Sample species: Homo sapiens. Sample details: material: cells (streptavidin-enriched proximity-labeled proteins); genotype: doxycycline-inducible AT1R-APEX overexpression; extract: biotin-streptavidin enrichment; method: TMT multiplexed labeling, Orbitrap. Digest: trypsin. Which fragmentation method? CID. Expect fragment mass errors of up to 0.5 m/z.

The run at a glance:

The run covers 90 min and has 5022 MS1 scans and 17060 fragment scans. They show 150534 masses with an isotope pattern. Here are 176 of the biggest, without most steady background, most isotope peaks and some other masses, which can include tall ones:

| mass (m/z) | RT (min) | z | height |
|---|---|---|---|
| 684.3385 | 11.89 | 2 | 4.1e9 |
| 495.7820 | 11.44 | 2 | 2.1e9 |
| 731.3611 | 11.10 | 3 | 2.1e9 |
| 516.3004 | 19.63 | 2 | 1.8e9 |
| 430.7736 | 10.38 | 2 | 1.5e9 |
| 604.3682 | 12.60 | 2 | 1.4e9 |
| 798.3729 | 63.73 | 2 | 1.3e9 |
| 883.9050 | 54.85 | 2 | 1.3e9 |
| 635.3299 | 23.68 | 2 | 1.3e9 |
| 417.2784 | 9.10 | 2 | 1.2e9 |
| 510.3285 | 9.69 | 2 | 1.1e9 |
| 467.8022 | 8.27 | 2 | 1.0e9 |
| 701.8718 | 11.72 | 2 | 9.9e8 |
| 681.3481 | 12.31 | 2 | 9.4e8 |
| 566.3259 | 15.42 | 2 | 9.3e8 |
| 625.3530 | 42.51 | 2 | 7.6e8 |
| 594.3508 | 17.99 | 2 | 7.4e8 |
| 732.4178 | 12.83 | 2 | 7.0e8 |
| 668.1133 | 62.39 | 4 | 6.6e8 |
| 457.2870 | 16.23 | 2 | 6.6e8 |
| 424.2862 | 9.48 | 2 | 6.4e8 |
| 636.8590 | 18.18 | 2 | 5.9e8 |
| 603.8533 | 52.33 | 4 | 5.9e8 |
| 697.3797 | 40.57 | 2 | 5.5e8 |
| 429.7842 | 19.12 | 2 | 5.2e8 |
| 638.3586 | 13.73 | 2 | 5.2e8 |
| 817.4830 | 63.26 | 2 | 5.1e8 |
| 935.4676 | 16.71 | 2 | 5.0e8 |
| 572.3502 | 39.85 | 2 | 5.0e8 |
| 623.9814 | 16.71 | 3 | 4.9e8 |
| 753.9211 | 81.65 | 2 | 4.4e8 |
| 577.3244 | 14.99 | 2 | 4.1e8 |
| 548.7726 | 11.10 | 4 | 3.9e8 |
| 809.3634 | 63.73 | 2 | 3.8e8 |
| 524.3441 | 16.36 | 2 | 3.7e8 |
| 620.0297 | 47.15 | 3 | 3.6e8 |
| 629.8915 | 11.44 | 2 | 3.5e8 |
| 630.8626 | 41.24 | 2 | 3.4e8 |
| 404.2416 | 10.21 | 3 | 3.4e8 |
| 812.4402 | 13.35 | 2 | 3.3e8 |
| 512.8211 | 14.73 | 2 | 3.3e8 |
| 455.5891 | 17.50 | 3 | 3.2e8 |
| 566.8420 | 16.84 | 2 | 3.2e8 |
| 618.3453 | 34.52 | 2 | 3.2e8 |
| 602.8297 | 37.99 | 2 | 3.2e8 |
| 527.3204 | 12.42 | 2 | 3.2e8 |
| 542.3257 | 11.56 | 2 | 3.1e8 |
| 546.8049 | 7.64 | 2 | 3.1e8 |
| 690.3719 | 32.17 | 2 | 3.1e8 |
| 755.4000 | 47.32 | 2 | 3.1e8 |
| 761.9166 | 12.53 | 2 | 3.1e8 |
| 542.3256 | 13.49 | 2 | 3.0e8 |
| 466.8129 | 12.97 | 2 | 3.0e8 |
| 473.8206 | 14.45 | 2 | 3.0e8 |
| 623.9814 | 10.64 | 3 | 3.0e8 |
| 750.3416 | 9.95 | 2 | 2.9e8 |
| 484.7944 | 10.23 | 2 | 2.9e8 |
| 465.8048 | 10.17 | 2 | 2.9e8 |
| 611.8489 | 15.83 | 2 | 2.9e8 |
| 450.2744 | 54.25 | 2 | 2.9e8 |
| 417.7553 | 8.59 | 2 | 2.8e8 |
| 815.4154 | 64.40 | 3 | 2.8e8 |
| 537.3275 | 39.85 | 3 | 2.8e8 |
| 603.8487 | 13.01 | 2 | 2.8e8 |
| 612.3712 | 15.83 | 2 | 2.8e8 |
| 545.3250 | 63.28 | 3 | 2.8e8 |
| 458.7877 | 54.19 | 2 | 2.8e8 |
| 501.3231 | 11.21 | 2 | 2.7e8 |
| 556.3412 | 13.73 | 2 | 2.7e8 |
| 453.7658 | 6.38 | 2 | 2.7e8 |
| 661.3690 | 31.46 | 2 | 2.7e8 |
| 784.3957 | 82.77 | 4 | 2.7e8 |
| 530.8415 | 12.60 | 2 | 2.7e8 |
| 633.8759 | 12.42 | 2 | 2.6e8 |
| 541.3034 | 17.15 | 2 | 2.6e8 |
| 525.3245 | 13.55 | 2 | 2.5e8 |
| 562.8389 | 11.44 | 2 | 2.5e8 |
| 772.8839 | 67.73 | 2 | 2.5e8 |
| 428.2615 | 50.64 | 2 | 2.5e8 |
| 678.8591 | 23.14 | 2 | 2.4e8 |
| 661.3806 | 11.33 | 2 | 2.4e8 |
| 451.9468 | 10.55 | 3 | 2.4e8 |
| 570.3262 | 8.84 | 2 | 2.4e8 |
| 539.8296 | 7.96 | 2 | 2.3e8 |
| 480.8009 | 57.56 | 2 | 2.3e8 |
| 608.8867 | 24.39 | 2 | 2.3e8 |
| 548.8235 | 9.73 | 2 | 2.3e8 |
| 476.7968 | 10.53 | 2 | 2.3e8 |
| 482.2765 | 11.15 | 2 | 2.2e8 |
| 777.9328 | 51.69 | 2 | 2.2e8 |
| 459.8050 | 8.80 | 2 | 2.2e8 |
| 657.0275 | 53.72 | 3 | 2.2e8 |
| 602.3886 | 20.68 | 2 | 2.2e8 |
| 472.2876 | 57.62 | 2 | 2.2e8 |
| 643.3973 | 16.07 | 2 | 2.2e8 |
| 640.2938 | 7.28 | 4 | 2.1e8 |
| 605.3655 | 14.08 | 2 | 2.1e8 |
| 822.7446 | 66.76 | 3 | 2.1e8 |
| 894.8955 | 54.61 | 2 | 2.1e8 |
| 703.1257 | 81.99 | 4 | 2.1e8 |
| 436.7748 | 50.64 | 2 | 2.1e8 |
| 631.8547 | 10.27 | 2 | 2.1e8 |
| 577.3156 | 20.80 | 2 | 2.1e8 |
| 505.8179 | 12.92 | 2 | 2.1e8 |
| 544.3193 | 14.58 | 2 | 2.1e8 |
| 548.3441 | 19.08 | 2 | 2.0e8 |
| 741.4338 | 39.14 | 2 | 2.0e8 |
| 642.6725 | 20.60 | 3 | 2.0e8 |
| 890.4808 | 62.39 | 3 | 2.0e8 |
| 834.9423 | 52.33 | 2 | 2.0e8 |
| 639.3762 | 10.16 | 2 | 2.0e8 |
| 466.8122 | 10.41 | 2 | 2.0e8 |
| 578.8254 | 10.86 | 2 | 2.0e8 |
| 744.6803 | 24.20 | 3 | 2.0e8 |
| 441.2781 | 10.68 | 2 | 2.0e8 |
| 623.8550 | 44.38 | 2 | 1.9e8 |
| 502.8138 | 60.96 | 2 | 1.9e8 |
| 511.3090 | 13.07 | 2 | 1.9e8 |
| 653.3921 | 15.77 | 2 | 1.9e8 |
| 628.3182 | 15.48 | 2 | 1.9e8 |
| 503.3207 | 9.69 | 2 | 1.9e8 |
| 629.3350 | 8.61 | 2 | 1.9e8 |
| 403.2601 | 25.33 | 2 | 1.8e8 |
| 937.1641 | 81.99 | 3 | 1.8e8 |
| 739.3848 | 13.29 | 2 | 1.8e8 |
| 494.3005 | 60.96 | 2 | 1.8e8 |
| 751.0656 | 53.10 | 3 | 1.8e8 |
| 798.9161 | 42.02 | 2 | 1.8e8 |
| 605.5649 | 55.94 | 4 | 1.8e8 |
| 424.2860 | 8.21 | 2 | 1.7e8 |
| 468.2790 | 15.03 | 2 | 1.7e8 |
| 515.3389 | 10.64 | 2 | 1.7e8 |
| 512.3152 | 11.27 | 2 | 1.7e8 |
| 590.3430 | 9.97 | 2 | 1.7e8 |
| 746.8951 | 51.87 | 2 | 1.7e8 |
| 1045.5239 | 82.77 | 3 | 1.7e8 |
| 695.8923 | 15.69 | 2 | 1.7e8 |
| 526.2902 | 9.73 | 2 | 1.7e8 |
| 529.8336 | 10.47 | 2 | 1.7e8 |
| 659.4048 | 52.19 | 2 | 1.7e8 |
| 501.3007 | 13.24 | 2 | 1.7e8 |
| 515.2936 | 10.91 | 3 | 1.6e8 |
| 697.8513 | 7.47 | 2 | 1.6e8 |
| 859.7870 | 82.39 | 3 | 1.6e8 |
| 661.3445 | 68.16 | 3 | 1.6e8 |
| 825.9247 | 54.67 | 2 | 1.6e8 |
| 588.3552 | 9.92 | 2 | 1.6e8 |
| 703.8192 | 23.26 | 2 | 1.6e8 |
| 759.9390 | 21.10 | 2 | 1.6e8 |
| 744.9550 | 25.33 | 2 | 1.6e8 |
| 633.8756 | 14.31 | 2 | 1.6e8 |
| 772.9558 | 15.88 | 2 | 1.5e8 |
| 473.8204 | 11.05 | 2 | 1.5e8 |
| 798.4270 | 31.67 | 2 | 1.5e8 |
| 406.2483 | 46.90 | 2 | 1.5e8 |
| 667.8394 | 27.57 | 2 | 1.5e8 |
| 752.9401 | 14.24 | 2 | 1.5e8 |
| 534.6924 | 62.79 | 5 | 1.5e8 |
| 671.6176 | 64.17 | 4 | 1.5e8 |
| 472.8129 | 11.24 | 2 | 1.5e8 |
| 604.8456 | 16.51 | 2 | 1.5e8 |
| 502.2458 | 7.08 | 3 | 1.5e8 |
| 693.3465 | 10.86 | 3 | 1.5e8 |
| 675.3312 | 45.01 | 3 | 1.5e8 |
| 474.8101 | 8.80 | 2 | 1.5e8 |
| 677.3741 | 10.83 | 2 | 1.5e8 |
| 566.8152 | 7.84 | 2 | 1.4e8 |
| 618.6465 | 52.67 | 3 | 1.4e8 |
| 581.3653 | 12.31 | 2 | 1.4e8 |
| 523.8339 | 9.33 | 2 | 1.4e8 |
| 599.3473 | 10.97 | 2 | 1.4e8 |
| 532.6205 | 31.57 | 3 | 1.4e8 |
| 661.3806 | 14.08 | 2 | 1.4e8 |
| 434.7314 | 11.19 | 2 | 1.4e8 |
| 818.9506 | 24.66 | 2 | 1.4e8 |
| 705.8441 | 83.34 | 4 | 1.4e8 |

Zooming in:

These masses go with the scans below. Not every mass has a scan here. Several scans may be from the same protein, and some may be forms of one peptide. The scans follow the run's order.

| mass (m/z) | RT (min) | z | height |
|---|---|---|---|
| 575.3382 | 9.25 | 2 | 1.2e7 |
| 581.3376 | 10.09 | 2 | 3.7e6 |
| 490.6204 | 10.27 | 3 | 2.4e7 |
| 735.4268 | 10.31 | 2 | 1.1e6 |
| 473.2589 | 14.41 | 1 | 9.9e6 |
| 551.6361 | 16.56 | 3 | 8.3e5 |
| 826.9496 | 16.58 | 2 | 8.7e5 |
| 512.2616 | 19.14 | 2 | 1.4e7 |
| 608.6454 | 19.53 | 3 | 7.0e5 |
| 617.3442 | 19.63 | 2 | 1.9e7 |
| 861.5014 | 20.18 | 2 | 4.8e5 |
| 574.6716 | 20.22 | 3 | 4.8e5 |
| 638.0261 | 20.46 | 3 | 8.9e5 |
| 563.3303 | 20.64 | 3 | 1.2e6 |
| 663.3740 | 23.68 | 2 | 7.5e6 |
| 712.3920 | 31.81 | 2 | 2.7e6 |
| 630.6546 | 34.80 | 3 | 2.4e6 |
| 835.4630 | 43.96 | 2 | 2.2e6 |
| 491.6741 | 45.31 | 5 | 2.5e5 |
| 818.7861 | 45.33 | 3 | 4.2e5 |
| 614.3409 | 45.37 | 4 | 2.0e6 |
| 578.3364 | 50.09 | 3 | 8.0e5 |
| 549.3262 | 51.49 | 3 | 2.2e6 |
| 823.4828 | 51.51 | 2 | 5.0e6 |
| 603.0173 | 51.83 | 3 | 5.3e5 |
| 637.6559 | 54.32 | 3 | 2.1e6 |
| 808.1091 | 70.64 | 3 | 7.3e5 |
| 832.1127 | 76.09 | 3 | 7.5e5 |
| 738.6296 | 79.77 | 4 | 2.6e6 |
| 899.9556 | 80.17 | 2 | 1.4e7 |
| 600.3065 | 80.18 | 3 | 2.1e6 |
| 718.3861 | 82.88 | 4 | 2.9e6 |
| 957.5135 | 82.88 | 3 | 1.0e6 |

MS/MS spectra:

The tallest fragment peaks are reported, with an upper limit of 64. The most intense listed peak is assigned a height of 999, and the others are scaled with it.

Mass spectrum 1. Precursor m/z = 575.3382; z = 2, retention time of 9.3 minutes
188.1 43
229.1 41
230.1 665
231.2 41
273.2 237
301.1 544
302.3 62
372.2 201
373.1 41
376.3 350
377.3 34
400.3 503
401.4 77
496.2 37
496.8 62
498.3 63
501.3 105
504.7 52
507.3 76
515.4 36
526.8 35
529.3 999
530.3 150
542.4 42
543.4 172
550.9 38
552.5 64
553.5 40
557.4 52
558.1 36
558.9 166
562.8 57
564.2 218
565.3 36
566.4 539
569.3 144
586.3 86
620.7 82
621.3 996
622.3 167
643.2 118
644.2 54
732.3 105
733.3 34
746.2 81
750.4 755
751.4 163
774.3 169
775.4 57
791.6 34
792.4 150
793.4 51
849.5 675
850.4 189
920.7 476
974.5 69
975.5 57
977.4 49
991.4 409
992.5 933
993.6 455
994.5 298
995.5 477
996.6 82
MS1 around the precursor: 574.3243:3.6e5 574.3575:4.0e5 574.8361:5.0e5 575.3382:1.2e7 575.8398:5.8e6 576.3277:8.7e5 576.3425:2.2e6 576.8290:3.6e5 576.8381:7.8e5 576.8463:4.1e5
ID: [TMT6plex]-AVEGGMK[TMT6plex]
Certainty: 99%
Source protein: CD63 antigen (CD63, P08962)
Fragment assignments: 273.2 is a1; 301.1 is b1; 372.2 is a2; 376.3 is y1; 377.3 is y1 isotope; 400.3 is b2; 401.4 is b2 isotope; 501.3 is a3; 507.3 is y2; 529.3 is b3; 530.3 is b3 isotope; 564.2 is y3; 565.3 is y3 isotope; 566.4 is precursor-H2O++; 586.3 is b4; 621.3 is y4; 622.3 is y4 isotope; 643.2 is b5; 644.2 is b5 isotope; 732.3 is y5-H2O; 750.4 is y5; 751.4 is y5 isotope; 774.3 is b6; 775.4 is b6 isotope; 849.5 is y6; 850.4 is y6 isotope

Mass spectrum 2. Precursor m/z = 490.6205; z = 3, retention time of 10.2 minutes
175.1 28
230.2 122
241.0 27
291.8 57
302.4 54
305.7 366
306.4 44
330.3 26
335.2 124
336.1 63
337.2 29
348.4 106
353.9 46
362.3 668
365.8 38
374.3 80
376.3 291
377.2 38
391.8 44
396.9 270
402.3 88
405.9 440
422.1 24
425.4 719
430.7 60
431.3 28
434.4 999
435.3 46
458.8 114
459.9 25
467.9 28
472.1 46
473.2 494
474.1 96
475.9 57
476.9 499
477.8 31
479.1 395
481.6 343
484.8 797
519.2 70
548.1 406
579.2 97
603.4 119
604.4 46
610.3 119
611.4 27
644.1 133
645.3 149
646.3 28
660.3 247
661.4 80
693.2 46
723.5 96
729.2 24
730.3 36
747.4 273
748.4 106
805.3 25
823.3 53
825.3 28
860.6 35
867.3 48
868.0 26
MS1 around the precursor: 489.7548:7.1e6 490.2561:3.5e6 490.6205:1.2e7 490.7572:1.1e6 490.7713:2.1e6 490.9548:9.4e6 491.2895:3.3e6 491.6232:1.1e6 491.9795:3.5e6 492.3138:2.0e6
ID: [TMT6plex]-NHELSGLNK[TMT6plex]
Certainty: 99%
Source protein: Zinc finger CCCH-type antiviral protein 1 (ZC3HAV1, Q7Z2W4)
Fragment assignments: 305.7 is b3++; 362.3 is b4++; 374.3 is y5++; 376.3 is y1; 377.2 is y1 isotope; 396.9 is b5-H2O++; 405.9 is b5++; 425.4 is b6-H2O++; 434.4 is b6++; 484.8 is precursor-H2O+++; 548.1 is b8++; 603.4 is y3; 604.4 is y3 isotope; 610.3 is b3; 611.4 is b3 isotope; 660.3 is y4; 661.4 is y4 isotope; 723.5 is b4; 747.4 is y5; 748.4 is y5 isotope; 860.6 is y6

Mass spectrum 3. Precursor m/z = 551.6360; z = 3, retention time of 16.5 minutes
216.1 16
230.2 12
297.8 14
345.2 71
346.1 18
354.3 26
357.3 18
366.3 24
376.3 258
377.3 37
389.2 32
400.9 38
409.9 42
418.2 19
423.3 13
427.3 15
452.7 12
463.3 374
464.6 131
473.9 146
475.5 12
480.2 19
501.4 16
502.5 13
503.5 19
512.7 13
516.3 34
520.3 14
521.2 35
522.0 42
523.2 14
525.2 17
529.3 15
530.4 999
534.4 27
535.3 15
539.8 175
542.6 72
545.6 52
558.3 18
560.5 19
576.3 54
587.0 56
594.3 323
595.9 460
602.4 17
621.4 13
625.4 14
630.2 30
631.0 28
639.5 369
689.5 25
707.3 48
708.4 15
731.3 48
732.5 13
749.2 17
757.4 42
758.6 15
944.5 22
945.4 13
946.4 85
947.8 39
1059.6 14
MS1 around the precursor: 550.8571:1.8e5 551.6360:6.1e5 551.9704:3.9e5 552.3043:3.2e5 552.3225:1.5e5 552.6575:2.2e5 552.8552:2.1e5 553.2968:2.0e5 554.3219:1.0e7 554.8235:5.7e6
ID: [TMT6plex]-SPSTESQLMSK[TMT6plex]
Certainty: 99%
Source protein: Beta-adducin (ADD2, P35612)
Fragment assignments: 354.3 is y4++; 366.3 is b5++; 376.3 is y1; 377.3 is y1 isotope; 463.3 is y2; 464.6 is b7-H2O++; 473.9 is b7++; 530.4 is b8++; 545.6 is precursor-H2O+++; 576.3 is y3-H2O; 587.0 is b9-H2O++; 594.3 is y3; 595.9 is b9++; 639.5 is b10++; 689.5 is y4-H2O; 707.3 is y4; 708.4 is y4 isotope; 731.3 is b5; 732.5 is b5 isotope; 946.4 is b7; 1059.6 is b8

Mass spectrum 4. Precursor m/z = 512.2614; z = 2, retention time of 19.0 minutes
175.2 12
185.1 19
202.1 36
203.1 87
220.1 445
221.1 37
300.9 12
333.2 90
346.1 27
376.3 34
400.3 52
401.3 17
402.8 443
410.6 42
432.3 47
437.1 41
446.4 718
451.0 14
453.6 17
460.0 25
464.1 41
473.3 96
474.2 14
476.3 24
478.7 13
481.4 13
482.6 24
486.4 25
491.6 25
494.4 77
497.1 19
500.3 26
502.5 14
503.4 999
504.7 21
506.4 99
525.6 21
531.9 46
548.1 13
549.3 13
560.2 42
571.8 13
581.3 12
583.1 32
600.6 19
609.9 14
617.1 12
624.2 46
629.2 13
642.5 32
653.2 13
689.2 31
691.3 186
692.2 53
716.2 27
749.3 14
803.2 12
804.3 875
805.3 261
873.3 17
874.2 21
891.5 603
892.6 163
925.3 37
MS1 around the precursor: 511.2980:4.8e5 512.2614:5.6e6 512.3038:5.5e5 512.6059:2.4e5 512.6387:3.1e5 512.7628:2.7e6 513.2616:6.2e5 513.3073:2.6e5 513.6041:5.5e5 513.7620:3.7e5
ID: [TMT6plex]-AVC[Carbamidomethyl]MLSN
Certainty: 99%
Source protein: Tubulin alpha-1B chain (TUBA1B, P68363) (or a close relative)
Fragment assignments: 202.1 is y2-H2O; 203.1 is y2-NH3; 220.1 is y2; 333.2 is y3; 400.3 is b2; 401.3 is b2 isotope; 464.1 is y4; 503.4 is precursor-H2O++; 560.2 is b3; 624.2 is y5; 691.3 is b4; 692.2 is b4 isotope; 804.3 is b5; 805.3 is b5 isotope; 891.5 is b6; 892.6 is b6 isotope

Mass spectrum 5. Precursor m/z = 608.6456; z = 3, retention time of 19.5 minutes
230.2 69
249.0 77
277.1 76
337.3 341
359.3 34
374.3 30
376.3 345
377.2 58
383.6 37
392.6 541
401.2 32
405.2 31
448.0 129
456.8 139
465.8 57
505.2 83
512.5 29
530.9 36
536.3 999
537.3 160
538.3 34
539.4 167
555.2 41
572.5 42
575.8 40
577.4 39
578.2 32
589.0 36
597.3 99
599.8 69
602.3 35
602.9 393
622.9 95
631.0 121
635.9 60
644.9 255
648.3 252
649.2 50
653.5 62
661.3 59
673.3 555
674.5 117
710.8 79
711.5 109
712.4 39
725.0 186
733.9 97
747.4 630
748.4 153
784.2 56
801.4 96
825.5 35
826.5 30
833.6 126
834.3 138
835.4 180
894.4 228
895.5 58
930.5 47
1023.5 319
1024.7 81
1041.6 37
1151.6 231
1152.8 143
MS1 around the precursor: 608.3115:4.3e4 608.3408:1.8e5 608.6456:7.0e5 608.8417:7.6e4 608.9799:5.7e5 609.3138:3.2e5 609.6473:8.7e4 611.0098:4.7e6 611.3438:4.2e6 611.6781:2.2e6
ID: [TMT6plex]-ESMAVFEQHC[Carbamidomethyl]K[TMT6plex]
Certainty: 99%
Source protein: Mitogen-activated protein kinase kinase kinase 7 (MAP3K7, O43318)
Fragment assignments: 337.3 is y3++; 374.3 is b5++; 376.3 is y1; 377.2 is y1 isotope; 401.2 is y4++; 448.0 is b6++; 456.8 is y5-H2O++; 465.8 is y5++; 536.3 is y2; 537.3 is y2 isotope; 539.4 is y6++; 577.4 is b3; 589.0 is y7++; 602.9 is precursor-H2O+++; 635.9 is b9-H2O++; 644.9 is b9++; 648.3 is b4; 649.2 is b4 isotope; 673.3 is y3; 674.5 is y3 isotope; 725.0 is b10++; 747.4 is b5; 748.4 is b5 isotope; 801.4 is y4; 894.4 is b6; 895.5 is b6 isotope; 930.5 is y5; 1023.5 is b7; 1024.7 is b7 isotope; 1151.6 is b8; 1152.8 is b8 isotope

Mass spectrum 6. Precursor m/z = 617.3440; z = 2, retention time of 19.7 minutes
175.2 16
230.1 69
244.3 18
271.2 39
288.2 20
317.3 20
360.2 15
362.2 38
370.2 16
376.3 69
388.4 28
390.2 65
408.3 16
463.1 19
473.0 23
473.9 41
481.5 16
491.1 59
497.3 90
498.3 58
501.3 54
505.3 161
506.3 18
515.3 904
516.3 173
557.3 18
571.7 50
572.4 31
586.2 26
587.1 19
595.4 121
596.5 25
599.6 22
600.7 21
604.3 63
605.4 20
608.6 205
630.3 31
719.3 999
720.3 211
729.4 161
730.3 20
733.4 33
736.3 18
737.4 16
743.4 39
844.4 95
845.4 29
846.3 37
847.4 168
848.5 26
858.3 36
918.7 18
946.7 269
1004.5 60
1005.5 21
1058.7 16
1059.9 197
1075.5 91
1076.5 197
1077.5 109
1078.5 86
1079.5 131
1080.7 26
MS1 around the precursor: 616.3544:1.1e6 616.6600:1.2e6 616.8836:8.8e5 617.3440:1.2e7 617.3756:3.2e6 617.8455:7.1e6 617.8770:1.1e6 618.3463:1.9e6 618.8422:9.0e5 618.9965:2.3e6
ID: [TMT6plex]-C[Carbamidomethyl]TLDQVIR
Certainty: 99%
Source protein: Tyrosine-protein phosphatase non-receptor type 14 (PTPN14, Q15678)
Fragment assignments: 271.2 is y2-NH3; 288.2 is y2; 362.2 is a1; 390.2 is b1; 491.1 is b2; 515.3 is y4; 516.3 is y4 isotope; 586.2 is b3-H2O; 604.3 is b3; 605.4 is b3 isotope; 608.6 is precursor-H2O++; 630.3 is y5; 719.3 is b4; 720.3 is b4 isotope; 743.4 is y6; 844.4 is y7; 845.4 is y7 isotope; 847.4 is b5; 848.5 is b5 isotope

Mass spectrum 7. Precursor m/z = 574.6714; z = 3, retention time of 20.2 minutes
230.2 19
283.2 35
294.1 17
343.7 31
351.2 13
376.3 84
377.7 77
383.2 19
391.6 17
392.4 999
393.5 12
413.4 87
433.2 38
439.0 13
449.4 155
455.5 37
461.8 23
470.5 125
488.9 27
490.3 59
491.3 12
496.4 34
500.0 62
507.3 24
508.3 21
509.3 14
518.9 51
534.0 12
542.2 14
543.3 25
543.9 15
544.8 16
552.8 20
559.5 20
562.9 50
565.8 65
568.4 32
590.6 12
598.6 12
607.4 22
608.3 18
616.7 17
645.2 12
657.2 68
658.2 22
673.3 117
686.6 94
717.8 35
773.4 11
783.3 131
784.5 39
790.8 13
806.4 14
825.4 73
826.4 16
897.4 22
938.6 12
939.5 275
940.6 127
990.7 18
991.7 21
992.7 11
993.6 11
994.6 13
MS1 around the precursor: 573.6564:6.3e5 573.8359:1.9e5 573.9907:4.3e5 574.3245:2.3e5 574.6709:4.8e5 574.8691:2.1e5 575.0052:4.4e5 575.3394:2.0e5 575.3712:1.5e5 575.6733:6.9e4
ID: [TMT6plex]-IAENPANPPVGGK[TMT6plex]
Certainty: 99%
Source protein: WASH complex subunit 2A (WASHC2A, Q641Q2) (or a close relative)
Fragment assignments: 343.7 is y5++; 376.3 is y1; 392.4 is y6++; 413.4 is b6++; 433.2 is y2; 449.4 is y7++; 470.5 is b7++; 490.3 is y3; 491.3 is y3 isotope; 518.9 is b8++; 543.3 is b3; 657.2 is b4; 658.2 is b4 isotope; 686.6 is y5; 783.3 is y6; 825.4 is b6; 826.4 is b6 isotope; 897.4 is y7; 939.5 is b7; 940.6 is b7 isotope

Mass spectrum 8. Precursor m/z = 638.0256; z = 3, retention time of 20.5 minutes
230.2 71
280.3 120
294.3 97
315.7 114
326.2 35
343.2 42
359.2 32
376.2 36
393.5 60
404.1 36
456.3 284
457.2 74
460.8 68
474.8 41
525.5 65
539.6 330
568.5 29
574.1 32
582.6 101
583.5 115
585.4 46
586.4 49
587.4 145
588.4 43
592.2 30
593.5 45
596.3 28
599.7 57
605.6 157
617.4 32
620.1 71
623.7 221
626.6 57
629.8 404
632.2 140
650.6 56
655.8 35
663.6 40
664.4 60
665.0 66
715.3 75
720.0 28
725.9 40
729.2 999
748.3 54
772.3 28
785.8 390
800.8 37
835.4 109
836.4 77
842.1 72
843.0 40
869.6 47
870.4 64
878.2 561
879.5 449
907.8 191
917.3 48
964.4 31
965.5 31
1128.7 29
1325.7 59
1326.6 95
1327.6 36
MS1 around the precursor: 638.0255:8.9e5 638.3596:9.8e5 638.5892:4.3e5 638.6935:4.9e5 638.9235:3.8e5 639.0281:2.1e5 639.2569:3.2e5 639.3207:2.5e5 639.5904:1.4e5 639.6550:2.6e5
ID: [TMT6plex]-K[TMT6plex]PTYESYELPAR
Certainty: 99%
Source protein: Copper-transporting ATPase 1 (ATP7A, Q04656)
Fragment assignments: 294.3 is b1++; 326.2 is y3-NH3; 343.2 is y3; 393.5 is b3++; 456.3 is y4; 457.2 is y4 isotope; 539.6 is b5++; 582.6 is b6++; 585.4 is y5; 587.4 is b1; 588.4 is b1 isotope; 632.2 is precursor-H2O+++; 664.4 is b7++; 729.2 is b8++; 748.3 is y6; 785.8 is b9++; 835.4 is y7; 869.6 is b11++; 964.4 is y8; 1325.7 is y11

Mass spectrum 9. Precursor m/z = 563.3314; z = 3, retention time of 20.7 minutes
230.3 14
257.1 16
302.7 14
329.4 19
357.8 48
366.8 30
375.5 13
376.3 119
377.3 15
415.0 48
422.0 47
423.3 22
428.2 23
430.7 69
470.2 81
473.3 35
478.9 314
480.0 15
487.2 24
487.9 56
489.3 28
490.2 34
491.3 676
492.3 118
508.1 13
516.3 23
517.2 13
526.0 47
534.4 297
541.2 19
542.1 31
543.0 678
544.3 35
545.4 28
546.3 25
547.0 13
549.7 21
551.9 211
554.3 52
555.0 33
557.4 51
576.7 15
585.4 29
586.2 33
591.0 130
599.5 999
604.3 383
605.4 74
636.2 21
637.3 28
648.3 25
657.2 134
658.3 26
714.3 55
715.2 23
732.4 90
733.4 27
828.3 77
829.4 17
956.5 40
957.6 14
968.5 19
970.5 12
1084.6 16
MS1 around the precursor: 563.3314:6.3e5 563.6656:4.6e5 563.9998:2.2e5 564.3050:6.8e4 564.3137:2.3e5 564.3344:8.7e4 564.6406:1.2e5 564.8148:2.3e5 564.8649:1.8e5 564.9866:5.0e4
ID: [TMT6plex]-VTNIGNQQIDK[TMT6plex]
Certainty: 99%
Source protein: SCY1-like protein 2 (SCYL2, Q6P3W7)
Fragment assignments: 366.8 is y4++; 376.3 is y1; 377.3 is y1 isotope; 415.0 is b6++; 430.7 is y5++; 470.2 is b7-H2O++ or b7-NH3++; 473.3 is y2-H2O; 478.9 is b7++; 487.9 is y6++; 491.3 is y2; 492.3 is y2 isotope; 543.0 is b8++; 544.3 is b3; 599.5 is b9++; 604.3 is y3; 605.4 is y3 isotope; 657.2 is b10++ or b4; 732.4 is y4; 733.4 is y4 isotope; 828.3 is b6; 829.4 is b6 isotope; 956.5 is b7; 957.6 is b7 isotope

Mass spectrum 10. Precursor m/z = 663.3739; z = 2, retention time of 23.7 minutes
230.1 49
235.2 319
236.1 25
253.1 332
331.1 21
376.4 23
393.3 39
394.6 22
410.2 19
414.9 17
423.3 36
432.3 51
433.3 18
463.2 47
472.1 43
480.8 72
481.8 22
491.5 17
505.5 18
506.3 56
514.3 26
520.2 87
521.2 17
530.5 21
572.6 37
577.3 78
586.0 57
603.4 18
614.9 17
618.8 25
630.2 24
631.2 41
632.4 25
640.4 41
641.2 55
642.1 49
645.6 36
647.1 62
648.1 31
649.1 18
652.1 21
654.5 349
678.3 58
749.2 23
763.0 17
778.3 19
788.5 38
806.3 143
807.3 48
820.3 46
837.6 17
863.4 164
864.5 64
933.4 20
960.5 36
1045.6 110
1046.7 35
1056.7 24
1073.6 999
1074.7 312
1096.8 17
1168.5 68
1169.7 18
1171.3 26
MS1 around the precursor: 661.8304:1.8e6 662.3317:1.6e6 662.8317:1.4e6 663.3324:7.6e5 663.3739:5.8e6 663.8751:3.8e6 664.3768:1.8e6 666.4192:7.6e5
ID: [TMT6plex]-YIATQGPLPH
Certainty: 99%
Source protein: Tyrosine-protein phosphatase non-receptor type 14 (PTPN14, Q15678) (or a close relative)
Fragment assignments: 235.2 is y2-H2O; 253.1 is y2; 393.3 is b1; 463.2 is y4; 506.3 is b2; 520.2 is y5; 521.2 is y5 isotope; 577.3 is b3; 631.2 is y6-NH3; 654.5 is precursor-H2O++; 678.3 is b4; 788.5 is b5-H2O; 806.3 is b5; 807.3 is b5 isotope; 863.4 is b6; 864.5 is b6 isotope; 960.5 is b7; 1045.6 is a8; 1073.6 is b8; 1074.7 is b8 isotope

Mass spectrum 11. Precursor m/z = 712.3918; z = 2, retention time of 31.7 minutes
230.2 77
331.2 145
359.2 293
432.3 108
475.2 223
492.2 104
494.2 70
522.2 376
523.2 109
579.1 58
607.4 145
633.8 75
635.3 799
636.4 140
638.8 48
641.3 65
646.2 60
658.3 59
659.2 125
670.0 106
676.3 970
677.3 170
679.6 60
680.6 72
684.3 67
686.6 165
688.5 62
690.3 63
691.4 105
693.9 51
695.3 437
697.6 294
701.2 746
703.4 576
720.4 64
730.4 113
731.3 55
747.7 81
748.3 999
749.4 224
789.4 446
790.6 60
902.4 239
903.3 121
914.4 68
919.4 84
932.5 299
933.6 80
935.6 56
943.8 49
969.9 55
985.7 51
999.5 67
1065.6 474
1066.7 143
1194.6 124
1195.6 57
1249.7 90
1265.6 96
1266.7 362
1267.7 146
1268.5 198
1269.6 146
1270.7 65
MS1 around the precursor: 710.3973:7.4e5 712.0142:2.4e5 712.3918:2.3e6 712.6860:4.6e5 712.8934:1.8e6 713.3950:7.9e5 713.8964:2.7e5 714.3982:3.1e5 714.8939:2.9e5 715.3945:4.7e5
ID: [TMT6plex]-EYIIPSPGYR
Certainty: 99%
Source protein: ATP-binding cassette sub-family C member 5 (ABCC5, O15440)
Fragment assignments: 331.2 is a1; 359.2 is b1; 475.2 is y4-NH3; 492.2 is y4; 494.2 is a2; 522.2 is b2; 523.2 is b2 isotope; 607.4 is a3; 635.3 is b3; 636.4 is b3 isotope; 658.3 is y6-H2O; 659.2 is y6-NH3; 676.3 is y6; 677.3 is y6 isotope; 703.4 is precursor-H2O++; 720.4 is a4; 730.4 is b4-H2O; 731.3 is b4-H2O isotope; 748.3 is b4; 749.4 is b4 isotope; 789.4 is y7; 790.6 is y7 isotope; 902.4 is y8; 903.3 is y8 isotope; 914.4 is b6-H2O; 932.5 is b6; 933.6 is b6 isotope; 1065.6 is y9; 1066.7 is y9 isotope; 1249.7 is b9

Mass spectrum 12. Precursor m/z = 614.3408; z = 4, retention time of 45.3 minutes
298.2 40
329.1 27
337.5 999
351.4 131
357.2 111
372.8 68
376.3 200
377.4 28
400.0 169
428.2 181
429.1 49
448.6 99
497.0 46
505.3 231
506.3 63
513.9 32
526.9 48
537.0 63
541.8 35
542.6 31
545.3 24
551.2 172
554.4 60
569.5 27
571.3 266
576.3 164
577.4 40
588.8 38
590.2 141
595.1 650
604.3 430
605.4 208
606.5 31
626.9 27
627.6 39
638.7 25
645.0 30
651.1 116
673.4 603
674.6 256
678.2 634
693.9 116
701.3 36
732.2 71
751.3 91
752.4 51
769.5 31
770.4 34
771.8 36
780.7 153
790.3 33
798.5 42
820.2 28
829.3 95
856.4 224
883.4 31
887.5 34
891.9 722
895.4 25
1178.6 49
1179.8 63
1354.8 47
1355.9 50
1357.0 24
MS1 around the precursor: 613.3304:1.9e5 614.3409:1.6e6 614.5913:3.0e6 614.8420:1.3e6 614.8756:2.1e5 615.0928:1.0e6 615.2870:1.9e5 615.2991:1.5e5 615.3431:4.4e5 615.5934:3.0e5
ID: [TMT6plex]-VFQPPPPPPPAPSGDAPAEK[TMT6plex]
Certainty: 99%
Source protein: Neurabin-2 (PPP1R9B, Q96SB3)
Fragment assignments: 329.1 is b1; 337.5 is y4++; 351.4 is b4++; 372.8 is y5++; 376.3 is y1; 377.4 is y1 isotope; 400.0 is b5++; 505.3 is y2; 506.3 is y2 isotope; 576.3 is y3; 577.4 is y3 isotope; 604.3 is b3; 605.4 is b3 isotope; 673.4 is y4; 678.2 is b11++; 701.3 is b4; 780.7 is y14++; 798.5 is b5; 829.3 is y15++; 856.4 is b15++; 891.9 is b16++; 895.4 is b6; 1354.8 is b11; 1355.9 is b11 isotope

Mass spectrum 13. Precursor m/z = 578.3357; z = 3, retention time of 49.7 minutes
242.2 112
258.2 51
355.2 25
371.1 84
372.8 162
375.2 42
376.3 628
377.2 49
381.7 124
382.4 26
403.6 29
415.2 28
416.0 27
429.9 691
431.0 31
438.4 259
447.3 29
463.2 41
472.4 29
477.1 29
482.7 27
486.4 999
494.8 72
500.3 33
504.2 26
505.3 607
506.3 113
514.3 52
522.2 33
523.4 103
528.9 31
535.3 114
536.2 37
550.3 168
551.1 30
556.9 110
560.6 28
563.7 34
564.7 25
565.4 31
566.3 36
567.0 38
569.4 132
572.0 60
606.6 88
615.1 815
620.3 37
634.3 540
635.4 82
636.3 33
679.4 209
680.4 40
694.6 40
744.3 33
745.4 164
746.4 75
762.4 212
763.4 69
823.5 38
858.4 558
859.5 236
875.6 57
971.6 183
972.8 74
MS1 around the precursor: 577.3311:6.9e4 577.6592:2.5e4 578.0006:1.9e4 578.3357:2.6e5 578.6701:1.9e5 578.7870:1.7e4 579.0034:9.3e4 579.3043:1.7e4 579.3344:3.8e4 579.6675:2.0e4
ID: [TMT6plex]-SSMPLILQEEK[TMT6plex]
Certainty: 99%
Source protein: Dystroglycan 1 (DAG1, Q14118)
Fragment assignments: 376.3 is y1; 377.2 is y1 isotope; 381.7 is y4++; 429.9 is b6++; 438.4 is y5++; 486.4 is b7++; 494.8 is y6++; 505.3 is y2; 506.3 is y2 isotope; 535.3 is b3; 536.2 is b3 isotope; 550.3 is b8++; 615.1 is b9++; 634.3 is y3; 635.4 is y3 isotope; 679.4 is b10++; 744.3 is y4-H2O; 745.4 is b5; 746.4 is b5 isotope; 762.4 is y4; 763.4 is y4 isotope; 858.4 is b6; 859.5 is b6 isotope; 875.6 is y5; 971.6 is b7; 972.8 is b7 isotope

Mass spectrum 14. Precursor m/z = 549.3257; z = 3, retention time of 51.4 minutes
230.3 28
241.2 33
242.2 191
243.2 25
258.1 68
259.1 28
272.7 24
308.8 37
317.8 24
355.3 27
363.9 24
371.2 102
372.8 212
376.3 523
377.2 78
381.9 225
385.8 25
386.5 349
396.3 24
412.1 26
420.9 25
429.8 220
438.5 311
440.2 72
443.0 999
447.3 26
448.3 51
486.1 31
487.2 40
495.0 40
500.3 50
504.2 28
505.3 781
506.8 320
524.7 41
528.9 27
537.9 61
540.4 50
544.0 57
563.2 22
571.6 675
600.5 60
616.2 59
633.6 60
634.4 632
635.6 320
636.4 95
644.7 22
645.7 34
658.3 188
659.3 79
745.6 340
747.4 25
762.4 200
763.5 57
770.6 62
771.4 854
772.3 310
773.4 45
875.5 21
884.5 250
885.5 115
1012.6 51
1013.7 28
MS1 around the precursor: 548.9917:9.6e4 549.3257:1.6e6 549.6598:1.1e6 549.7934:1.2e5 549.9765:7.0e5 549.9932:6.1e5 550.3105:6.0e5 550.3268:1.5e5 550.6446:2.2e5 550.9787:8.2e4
Against scan 13, the neutral mass is about 87.03 Da lighter. Shared peaks include scan 13's y1, y2, y3, y4, y4++, y5 and y5++. Moved by the same mass, divided by the ion's charge: scan 13's b3 to 448.3 (b2 here), b5 to 658.3 (b4 here), b6 to 771.4 (b5 here), b6++ to 386.5 (b5++ here), b7 to 884.5 (b6 here).
ID: [TMT6plex]-SMPLILQEEK[TMT6plex]
Certainty: 99%
Source protein: Dystroglycan 1 (DAG1, Q14118)
Fragment assignments: 376.3 is y1; 381.9 is y4++; 386.5 is b5++; 438.5 is y5++; 443.0 is b6++; 448.3 is b2; 505.3 is y2; 506.8 is b7++; 571.6 is b8++; 634.4 is y3; 658.3 is b4; 659.3 is b4 isotope; 762.4 is y4; 763.5 is y4 isotope; 771.4 is b5; 772.3 is b5 isotope; 875.5 is y5; 884.5 is b6; 885.5 is b6 isotope; 1012.6 is b7; 1013.7 is b7 isotope

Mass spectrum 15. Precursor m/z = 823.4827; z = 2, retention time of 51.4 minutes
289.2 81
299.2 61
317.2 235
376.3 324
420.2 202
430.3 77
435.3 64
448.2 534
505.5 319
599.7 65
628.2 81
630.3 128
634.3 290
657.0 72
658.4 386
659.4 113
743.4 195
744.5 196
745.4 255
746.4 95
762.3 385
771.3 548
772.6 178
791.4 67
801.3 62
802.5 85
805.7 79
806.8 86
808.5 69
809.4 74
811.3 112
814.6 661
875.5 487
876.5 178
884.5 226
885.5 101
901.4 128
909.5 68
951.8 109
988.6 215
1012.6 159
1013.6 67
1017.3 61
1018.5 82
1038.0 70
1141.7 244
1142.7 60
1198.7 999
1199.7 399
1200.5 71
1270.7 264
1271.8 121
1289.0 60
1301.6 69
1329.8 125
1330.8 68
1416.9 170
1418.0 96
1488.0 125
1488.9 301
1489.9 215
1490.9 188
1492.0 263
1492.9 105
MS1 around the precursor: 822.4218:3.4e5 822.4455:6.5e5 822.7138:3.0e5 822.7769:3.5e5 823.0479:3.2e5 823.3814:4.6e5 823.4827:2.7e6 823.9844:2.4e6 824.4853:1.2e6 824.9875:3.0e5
Same neutral mass as scan 14, at another charge and at about the same time. Recurring here: that scan's b4, b5, b6, b7, y1, y3, y4 and y5.
ID: [TMT6plex]-SMPLILQEEK[TMT6plex]
Certainty: 99%
Source protein: Dystroglycan 1 (DAG1, Q14118)
Fragment assignments: 289.2 is a1; 317.2 is b1; 376.3 is y1; 420.2 is a2; 430.3 is b2-H2O; 448.2 is b2; 599.7 is y8++; 630.3 is a4; 634.3 is y3; 658.4 is b4; 659.4 is b4 isotope; 743.4 is a5; 745.4 is y4-NH3; 746.4 is y4-NH3 isotope; 762.3 is y4; 771.3 is b5; 814.6 is precursor-H2O++; 875.5 is y5; 876.5 is y5 isotope; 884.5 is b6; 885.5 is b6 isotope; 988.6 is y6; 1012.6 is b7; 1013.6 is b7 isotope; 1141.7 is b8; 1142.7 is b8 isotope; 1198.7 is y8; 1199.7 is y8 isotope; 1270.7 is b9; 1271.8 is b9 isotope; 1329.8 is y9; 1330.8 is y9 isotope

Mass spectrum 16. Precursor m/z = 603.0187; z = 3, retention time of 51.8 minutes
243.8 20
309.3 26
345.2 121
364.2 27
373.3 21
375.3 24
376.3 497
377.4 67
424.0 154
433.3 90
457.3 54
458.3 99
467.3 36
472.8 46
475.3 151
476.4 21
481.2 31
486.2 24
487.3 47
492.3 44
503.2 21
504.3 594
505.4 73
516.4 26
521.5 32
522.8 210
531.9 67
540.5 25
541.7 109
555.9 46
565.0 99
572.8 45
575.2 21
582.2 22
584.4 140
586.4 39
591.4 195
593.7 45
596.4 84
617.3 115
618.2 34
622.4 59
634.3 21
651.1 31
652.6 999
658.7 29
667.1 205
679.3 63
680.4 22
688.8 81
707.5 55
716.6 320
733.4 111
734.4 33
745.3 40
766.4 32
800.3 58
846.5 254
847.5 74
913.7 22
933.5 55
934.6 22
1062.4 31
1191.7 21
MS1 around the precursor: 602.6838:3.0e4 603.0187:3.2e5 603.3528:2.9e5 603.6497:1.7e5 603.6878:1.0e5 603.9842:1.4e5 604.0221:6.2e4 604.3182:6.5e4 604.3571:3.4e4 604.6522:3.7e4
ID: [TMT6plex]-EFQVISEQLQK[TMT6plex]
Certainty: 99%
Source protein: Vasculin (GPBP1, Q86WP2)
Fragment assignments: 373.3 is y4++; 376.3 is y1; 377.4 is y1 isotope; 424.0 is b5++; 458.3 is b6-H2O++; 467.3 is b6++; 481.2 is y6++; 504.3 is y2; 505.4 is y2 isotope; 522.8 is b7-H2O++; 531.9 is b7++; 617.3 is b3-NH3 or y3; 634.3 is b3; 652.6 is b9++; 716.6 is b10++; 733.4 is b4; 734.4 is b4 isotope; 846.5 is b5; 847.5 is b5 isotope; 933.5 is b6; 934.6 is b6 isotope

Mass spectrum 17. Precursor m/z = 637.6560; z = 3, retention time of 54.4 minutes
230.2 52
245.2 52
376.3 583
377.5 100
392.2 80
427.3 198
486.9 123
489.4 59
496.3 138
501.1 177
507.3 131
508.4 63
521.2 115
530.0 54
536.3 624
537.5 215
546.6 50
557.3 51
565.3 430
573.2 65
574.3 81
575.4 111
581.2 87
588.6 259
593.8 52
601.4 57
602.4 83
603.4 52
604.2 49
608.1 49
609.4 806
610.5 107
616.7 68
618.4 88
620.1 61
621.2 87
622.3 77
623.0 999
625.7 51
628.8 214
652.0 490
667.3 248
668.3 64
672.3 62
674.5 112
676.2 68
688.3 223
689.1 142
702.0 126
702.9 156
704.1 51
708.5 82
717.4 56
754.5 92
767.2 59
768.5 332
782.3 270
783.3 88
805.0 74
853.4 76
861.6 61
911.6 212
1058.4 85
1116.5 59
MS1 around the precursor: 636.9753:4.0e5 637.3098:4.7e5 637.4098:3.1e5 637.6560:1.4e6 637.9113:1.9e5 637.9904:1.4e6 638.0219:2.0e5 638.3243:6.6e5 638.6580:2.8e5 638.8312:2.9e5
ID: [TMT6plex]-EHIPFFEDMC[Carbamidomethyl]K[TMT6plex]
Certainty: 99%
Source protein: Serine incorporator 5 (SERINC5, Q86VE9)
Fragment assignments: 376.3 is y1; 427.3 is b5++; 496.3 is b2; 501.1 is b6++; 530.0 is y6++; 536.3 is y2; 537.5 is y2 isotope; 565.3 is b7++; 609.4 is b3; 610.5 is b3 isotope; 623.0 is b8++; 652.0 is y8++; 667.3 is y3; 668.3 is y3 isotope; 688.3 is b9++ or b4-H2O; 708.5 is y9++; 768.5 is b10++; 782.3 is y4; 783.3 is y4 isotope; 853.4 is b5; 1058.4 is y6

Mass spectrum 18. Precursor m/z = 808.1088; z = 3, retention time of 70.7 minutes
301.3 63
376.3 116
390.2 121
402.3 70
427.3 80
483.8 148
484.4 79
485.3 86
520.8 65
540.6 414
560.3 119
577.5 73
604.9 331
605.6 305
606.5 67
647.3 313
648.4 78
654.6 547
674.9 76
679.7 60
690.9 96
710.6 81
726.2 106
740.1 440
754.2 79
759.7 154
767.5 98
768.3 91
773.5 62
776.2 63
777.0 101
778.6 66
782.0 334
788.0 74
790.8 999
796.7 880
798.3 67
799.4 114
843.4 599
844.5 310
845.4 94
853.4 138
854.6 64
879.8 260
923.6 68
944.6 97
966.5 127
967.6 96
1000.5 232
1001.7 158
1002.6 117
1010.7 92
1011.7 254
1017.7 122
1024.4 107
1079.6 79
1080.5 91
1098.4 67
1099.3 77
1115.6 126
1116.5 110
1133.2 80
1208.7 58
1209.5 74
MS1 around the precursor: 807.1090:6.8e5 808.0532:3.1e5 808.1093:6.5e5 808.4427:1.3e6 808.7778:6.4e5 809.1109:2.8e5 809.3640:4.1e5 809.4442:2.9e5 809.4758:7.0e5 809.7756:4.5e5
ID: [TMT6plex]-APSPGDVLLEVNGTPVSGLTNR
Certainty: 99%
Source protein: Membrane-associated guanylate kinase, WW and PDZ domain-containing protein 3 (MAGI3, Q5TCQ9)
Fragment assignments: 301.3 is b1; 390.2 is y3; 427.3 is b7++; 483.8 is b8++; 485.3 is b3; 560.3 is y5; 604.9 is b10++; 647.3 is y6; 648.4 is y6 isotope; 654.6 is b11++; 740.1 is b13++; 754.2 is b6; 790.8 is b14++; 843.4 is y8; 844.5 is y8 isotope; 853.4 is b7; 944.6 is y9; 966.5 is b8; 967.6 is b8 isotope; 1079.6 is b9; 1115.6 is y11; 1116.5 is y11 isotope; 1208.7 is b10

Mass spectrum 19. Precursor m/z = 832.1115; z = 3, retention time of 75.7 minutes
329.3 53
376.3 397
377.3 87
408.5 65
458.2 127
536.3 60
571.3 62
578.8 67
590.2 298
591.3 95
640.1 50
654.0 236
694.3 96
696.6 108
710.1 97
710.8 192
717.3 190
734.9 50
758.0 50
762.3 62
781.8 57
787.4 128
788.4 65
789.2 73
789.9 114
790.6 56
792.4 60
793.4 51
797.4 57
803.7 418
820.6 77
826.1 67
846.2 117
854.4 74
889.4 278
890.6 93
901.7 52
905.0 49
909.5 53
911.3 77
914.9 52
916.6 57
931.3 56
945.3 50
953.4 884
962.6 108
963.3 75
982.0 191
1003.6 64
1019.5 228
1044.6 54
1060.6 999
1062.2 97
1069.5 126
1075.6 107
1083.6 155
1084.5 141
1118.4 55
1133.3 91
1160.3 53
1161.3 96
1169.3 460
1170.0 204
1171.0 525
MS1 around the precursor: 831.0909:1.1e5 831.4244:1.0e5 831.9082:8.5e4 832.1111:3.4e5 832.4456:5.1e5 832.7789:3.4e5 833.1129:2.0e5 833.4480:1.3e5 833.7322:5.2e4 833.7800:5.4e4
ID: no peptide assigned

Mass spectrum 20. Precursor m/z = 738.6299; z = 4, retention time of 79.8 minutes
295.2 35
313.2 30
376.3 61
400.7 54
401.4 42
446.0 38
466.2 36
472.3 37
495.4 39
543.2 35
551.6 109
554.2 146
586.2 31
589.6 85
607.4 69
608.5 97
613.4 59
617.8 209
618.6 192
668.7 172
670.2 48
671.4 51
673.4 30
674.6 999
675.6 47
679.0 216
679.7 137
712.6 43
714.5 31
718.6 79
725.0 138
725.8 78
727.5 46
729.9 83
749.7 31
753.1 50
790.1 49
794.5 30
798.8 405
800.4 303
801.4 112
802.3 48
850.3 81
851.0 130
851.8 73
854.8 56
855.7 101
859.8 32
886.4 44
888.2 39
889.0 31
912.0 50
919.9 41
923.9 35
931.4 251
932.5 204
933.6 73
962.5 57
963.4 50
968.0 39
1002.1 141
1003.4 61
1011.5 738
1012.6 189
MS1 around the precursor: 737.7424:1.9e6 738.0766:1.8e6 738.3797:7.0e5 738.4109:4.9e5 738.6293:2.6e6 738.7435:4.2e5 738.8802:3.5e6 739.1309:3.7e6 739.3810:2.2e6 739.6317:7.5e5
ID: [TMT6plex]-LEAQEMPSQLFTLGASEHS[Phospho]PLK[TMT6plex]
Certainty: 70%
Lower-ranked matches: [TMT6plex]-LEAQEMPSQLFTLGAS[Phospho]EHSPLK[TMT6plex] 25%
Source protein: Nectin-2 (NECTIN2, Q92692)
Fragment assignments (best match): 376.3 is y1; 543.2 is b3; 589.6 is y8++; 617.8 is y9++; 671.4 is b4; 674.6 is y16+++ or y10++; 679.0 is b10++; 725.0 is y11++; 798.8 is y12++; 800.4 is b5; 801.4 is b5 isotope; 931.4 is b6; 1002.1 is y16-H2O++; 1011.5 is y16++ or b7-NH3

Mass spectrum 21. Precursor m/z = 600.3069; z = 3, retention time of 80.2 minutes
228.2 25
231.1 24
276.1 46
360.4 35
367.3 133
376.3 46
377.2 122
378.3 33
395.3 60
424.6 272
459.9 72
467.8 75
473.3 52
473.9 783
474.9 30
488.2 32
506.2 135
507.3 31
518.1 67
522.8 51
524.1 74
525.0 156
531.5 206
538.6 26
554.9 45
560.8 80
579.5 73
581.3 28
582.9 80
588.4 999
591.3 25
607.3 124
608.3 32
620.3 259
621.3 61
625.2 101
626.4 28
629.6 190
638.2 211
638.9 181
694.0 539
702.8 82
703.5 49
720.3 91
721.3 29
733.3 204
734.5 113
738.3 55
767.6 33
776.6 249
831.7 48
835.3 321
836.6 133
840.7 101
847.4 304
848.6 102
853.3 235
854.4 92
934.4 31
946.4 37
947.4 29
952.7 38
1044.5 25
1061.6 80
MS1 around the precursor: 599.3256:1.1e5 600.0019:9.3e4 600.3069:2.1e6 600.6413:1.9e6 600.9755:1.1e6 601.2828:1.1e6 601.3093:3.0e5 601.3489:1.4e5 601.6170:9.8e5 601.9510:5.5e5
ID: [TMT6plex]-FDGALNVDLTEFQT
Certainty: 99%
Source protein: Tubulin alpha-1B chain (TUBA1B, P68363) (or a close relative)
Fragment assignments: 231.1 is y2-NH3; 367.3 is b5++; 377.2 is b1; 378.3 is b1 isotope; 395.3 is y3; 473.9 is b7++; 506.2 is y4-H2O; 524.1 is y4; 531.5 is b8++; 607.3 is y5-H2O; 620.3 is b4; 621.3 is b4 isotope; 625.2 is y5; 626.4 is y5 isotope; 638.2 is b10++; 694.0 is b11-H2O++; 702.8 is b11++; 720.3 is y6-H2O; 733.3 is b5; 734.5 is b5 isotope; 738.3 is y6; 776.6 is b12++; 840.7 is b13++; 847.4 is b6; 848.6 is b6 isotope; 853.3 is y7; 854.4 is y7 isotope; 934.4 is y8-H2O; 946.4 is b7; 947.4 is b7 isotope; 1044.5 is b8-NH3; 1061.6 is b8

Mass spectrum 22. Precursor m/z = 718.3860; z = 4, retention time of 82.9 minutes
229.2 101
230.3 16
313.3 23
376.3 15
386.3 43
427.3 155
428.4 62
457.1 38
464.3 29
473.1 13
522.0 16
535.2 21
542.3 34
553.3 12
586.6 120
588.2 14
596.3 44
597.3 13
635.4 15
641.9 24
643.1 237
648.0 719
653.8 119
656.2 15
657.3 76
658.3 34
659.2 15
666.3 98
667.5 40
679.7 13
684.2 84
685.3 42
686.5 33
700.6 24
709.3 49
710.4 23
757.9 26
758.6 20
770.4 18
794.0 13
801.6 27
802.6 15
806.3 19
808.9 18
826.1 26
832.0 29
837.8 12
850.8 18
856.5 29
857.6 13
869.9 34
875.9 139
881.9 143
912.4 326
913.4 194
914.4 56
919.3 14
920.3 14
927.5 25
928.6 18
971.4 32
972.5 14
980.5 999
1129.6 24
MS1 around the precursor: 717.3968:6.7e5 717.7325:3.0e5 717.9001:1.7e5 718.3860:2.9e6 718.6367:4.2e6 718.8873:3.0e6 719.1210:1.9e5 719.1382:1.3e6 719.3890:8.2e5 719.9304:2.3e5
ID: [TMT6plex]-GVPIIFADELDDSK[TMT6plex]PPPSSSMPL
Certainty: 90%
Source protein: Dystroglycan 1 (DAG1, Q14118)
Fragment assignments: 229.2 is y2; 386.3 is b2; 586.6 is b9++; 596.3 is b4; 597.3 is b4 isotope; 643.1 is b10++; 700.6 is b11++; 709.3 is b5; 710.4 is b5 isotope; 757.9 is b12++; 801.6 is b13++; 856.5 is b6; 857.6 is b6 isotope; 912.4 is y9; 913.4 is y9 isotope; 927.5 is b7; 928.6 is b7 isotope; 980.5 is b14++

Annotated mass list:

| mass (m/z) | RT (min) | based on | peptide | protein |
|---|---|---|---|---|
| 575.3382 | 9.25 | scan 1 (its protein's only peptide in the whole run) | [TMT6plex]-AVEGGMK[TMT6plex] | CD63 (rests on one peptide) |
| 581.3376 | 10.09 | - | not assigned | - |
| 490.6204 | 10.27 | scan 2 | [TMT6plex]-NHELSGLNK[TMT6plex] | ZC3HAV1 |
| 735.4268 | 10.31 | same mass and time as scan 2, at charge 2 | [TMT6plex]-NHELSGLNK[TMT6plex] | ZC3HAV1 |
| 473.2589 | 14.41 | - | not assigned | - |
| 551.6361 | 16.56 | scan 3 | [TMT6plex]-SPSTESQLMSK[TMT6plex] | ADD2 |
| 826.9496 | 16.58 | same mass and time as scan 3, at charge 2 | [TMT6plex]-SPSTESQLMSK[TMT6plex] | ADD2 |
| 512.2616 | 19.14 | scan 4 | [TMT6plex]-AVC[Carbamidomethyl]MLSN | TUBA1B (or a close relative) |
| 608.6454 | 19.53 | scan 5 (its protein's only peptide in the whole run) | [TMT6plex]-ESMAVFEQHC[Carbamidomethyl]K[TMT6plex] | MAP3K7 (rests on one peptide) |
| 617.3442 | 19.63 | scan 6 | [TMT6plex]-C[Carbamidomethyl]TLDQVIR | PTPN14 |
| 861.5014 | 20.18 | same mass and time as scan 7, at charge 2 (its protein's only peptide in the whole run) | [TMT6plex]-IAENPANPPVGGK[TMT6plex] | WASHC2A (or a close relative) (rests on one peptide) |
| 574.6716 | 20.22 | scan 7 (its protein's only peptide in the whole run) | [TMT6plex]-IAENPANPPVGGK[TMT6plex] | WASHC2A (or a close relative) (rests on one peptide) |
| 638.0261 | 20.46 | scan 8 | [TMT6plex]-K[TMT6plex]PTYESYELPAR | ATP7A |
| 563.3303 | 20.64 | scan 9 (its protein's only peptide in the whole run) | [TMT6plex]-VTNIGNQQIDK[TMT6plex] | SCYL2 (rests on one peptide) |
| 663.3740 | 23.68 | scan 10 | [TMT6plex]-YIATQGPLPH | PTPN14 (or a close relative) |
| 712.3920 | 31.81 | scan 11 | [TMT6plex]-EYIIPSPGYR | ABCC5 |
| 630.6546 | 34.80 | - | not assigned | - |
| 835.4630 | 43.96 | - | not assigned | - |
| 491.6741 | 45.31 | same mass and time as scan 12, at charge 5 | [TMT6plex]-VFQPPPPPPPAPSGDAPAEK[TMT6plex] | PPP1R9B |
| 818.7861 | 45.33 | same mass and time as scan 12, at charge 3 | [TMT6plex]-VFQPPPPPPPAPSGDAPAEK[TMT6plex] | PPP1R9B |
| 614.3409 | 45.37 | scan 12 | [TMT6plex]-VFQPPPPPPPAPSGDAPAEK[TMT6plex] | PPP1R9B |
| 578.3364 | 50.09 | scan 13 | [TMT6plex]-SSMPLILQEEK[TMT6plex] | DAG1 |
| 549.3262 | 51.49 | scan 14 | [TMT6plex]-SMPLILQEEK[TMT6plex] | DAG1 |
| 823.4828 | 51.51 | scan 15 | [TMT6plex]-SMPLILQEEK[TMT6plex] | DAG1 |
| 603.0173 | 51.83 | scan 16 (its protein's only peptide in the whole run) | [TMT6plex]-EFQVISEQLQK[TMT6plex] | GPBP1 (rests on one peptide) |
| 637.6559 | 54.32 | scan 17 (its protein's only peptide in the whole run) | [TMT6plex]-EHIPFFEDMC[Carbamidomethyl]K[TMT6plex] | SERINC5 (rests on one peptide) |
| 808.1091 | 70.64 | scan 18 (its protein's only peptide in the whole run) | [TMT6plex]-APSPGDVLLEVNGTPVSGLTNR | MAGI3 (rests on one peptide) |
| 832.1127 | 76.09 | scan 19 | not assigned | - |
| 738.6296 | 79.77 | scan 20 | [TMT6plex]-LEAQEMPSQLFTLGASEHS[Phospho]PLK[TMT6plex] (site uncertain) | NECTIN2 |
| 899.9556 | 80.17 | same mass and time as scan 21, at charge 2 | [TMT6plex]-FDGALNVDLTEFQT | TUBA1B (or a close relative) |
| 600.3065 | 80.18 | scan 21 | [TMT6plex]-FDGALNVDLTEFQT | TUBA1B (or a close relative) |
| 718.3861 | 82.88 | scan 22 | [TMT6plex]-GVPIIFADELDDSK[TMT6plex]PPPSSSMPL | DAG1 |
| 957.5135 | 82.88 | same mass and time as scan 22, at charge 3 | [TMT6plex]-GVPIIFADELDDSK[TMT6plex]PPPSSSMPL | DAG1 |

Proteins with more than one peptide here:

- Scans 4 and 21: 2 peptides of Tubulin alpha-1B chain (TUBA1B, P68363). These scans cover residues 244-257 and 374-380 of its 451 residues. Each could also come from a close relative.
- Scans 6 and 10: 2 peptides of Tyrosine-protein phosphatase non-receptor type 14 (PTPN14, Q15678). These scans cover residues 133-140 and 979-988 of its 1187 residues. 1 of the peptides could also come from a close relative.
- Scans 13, 14, 15 and 22: 3 peptides of Dystroglycan 1 (DAG1, Q14118). These scans cover residues 795-823 of its 895 residues.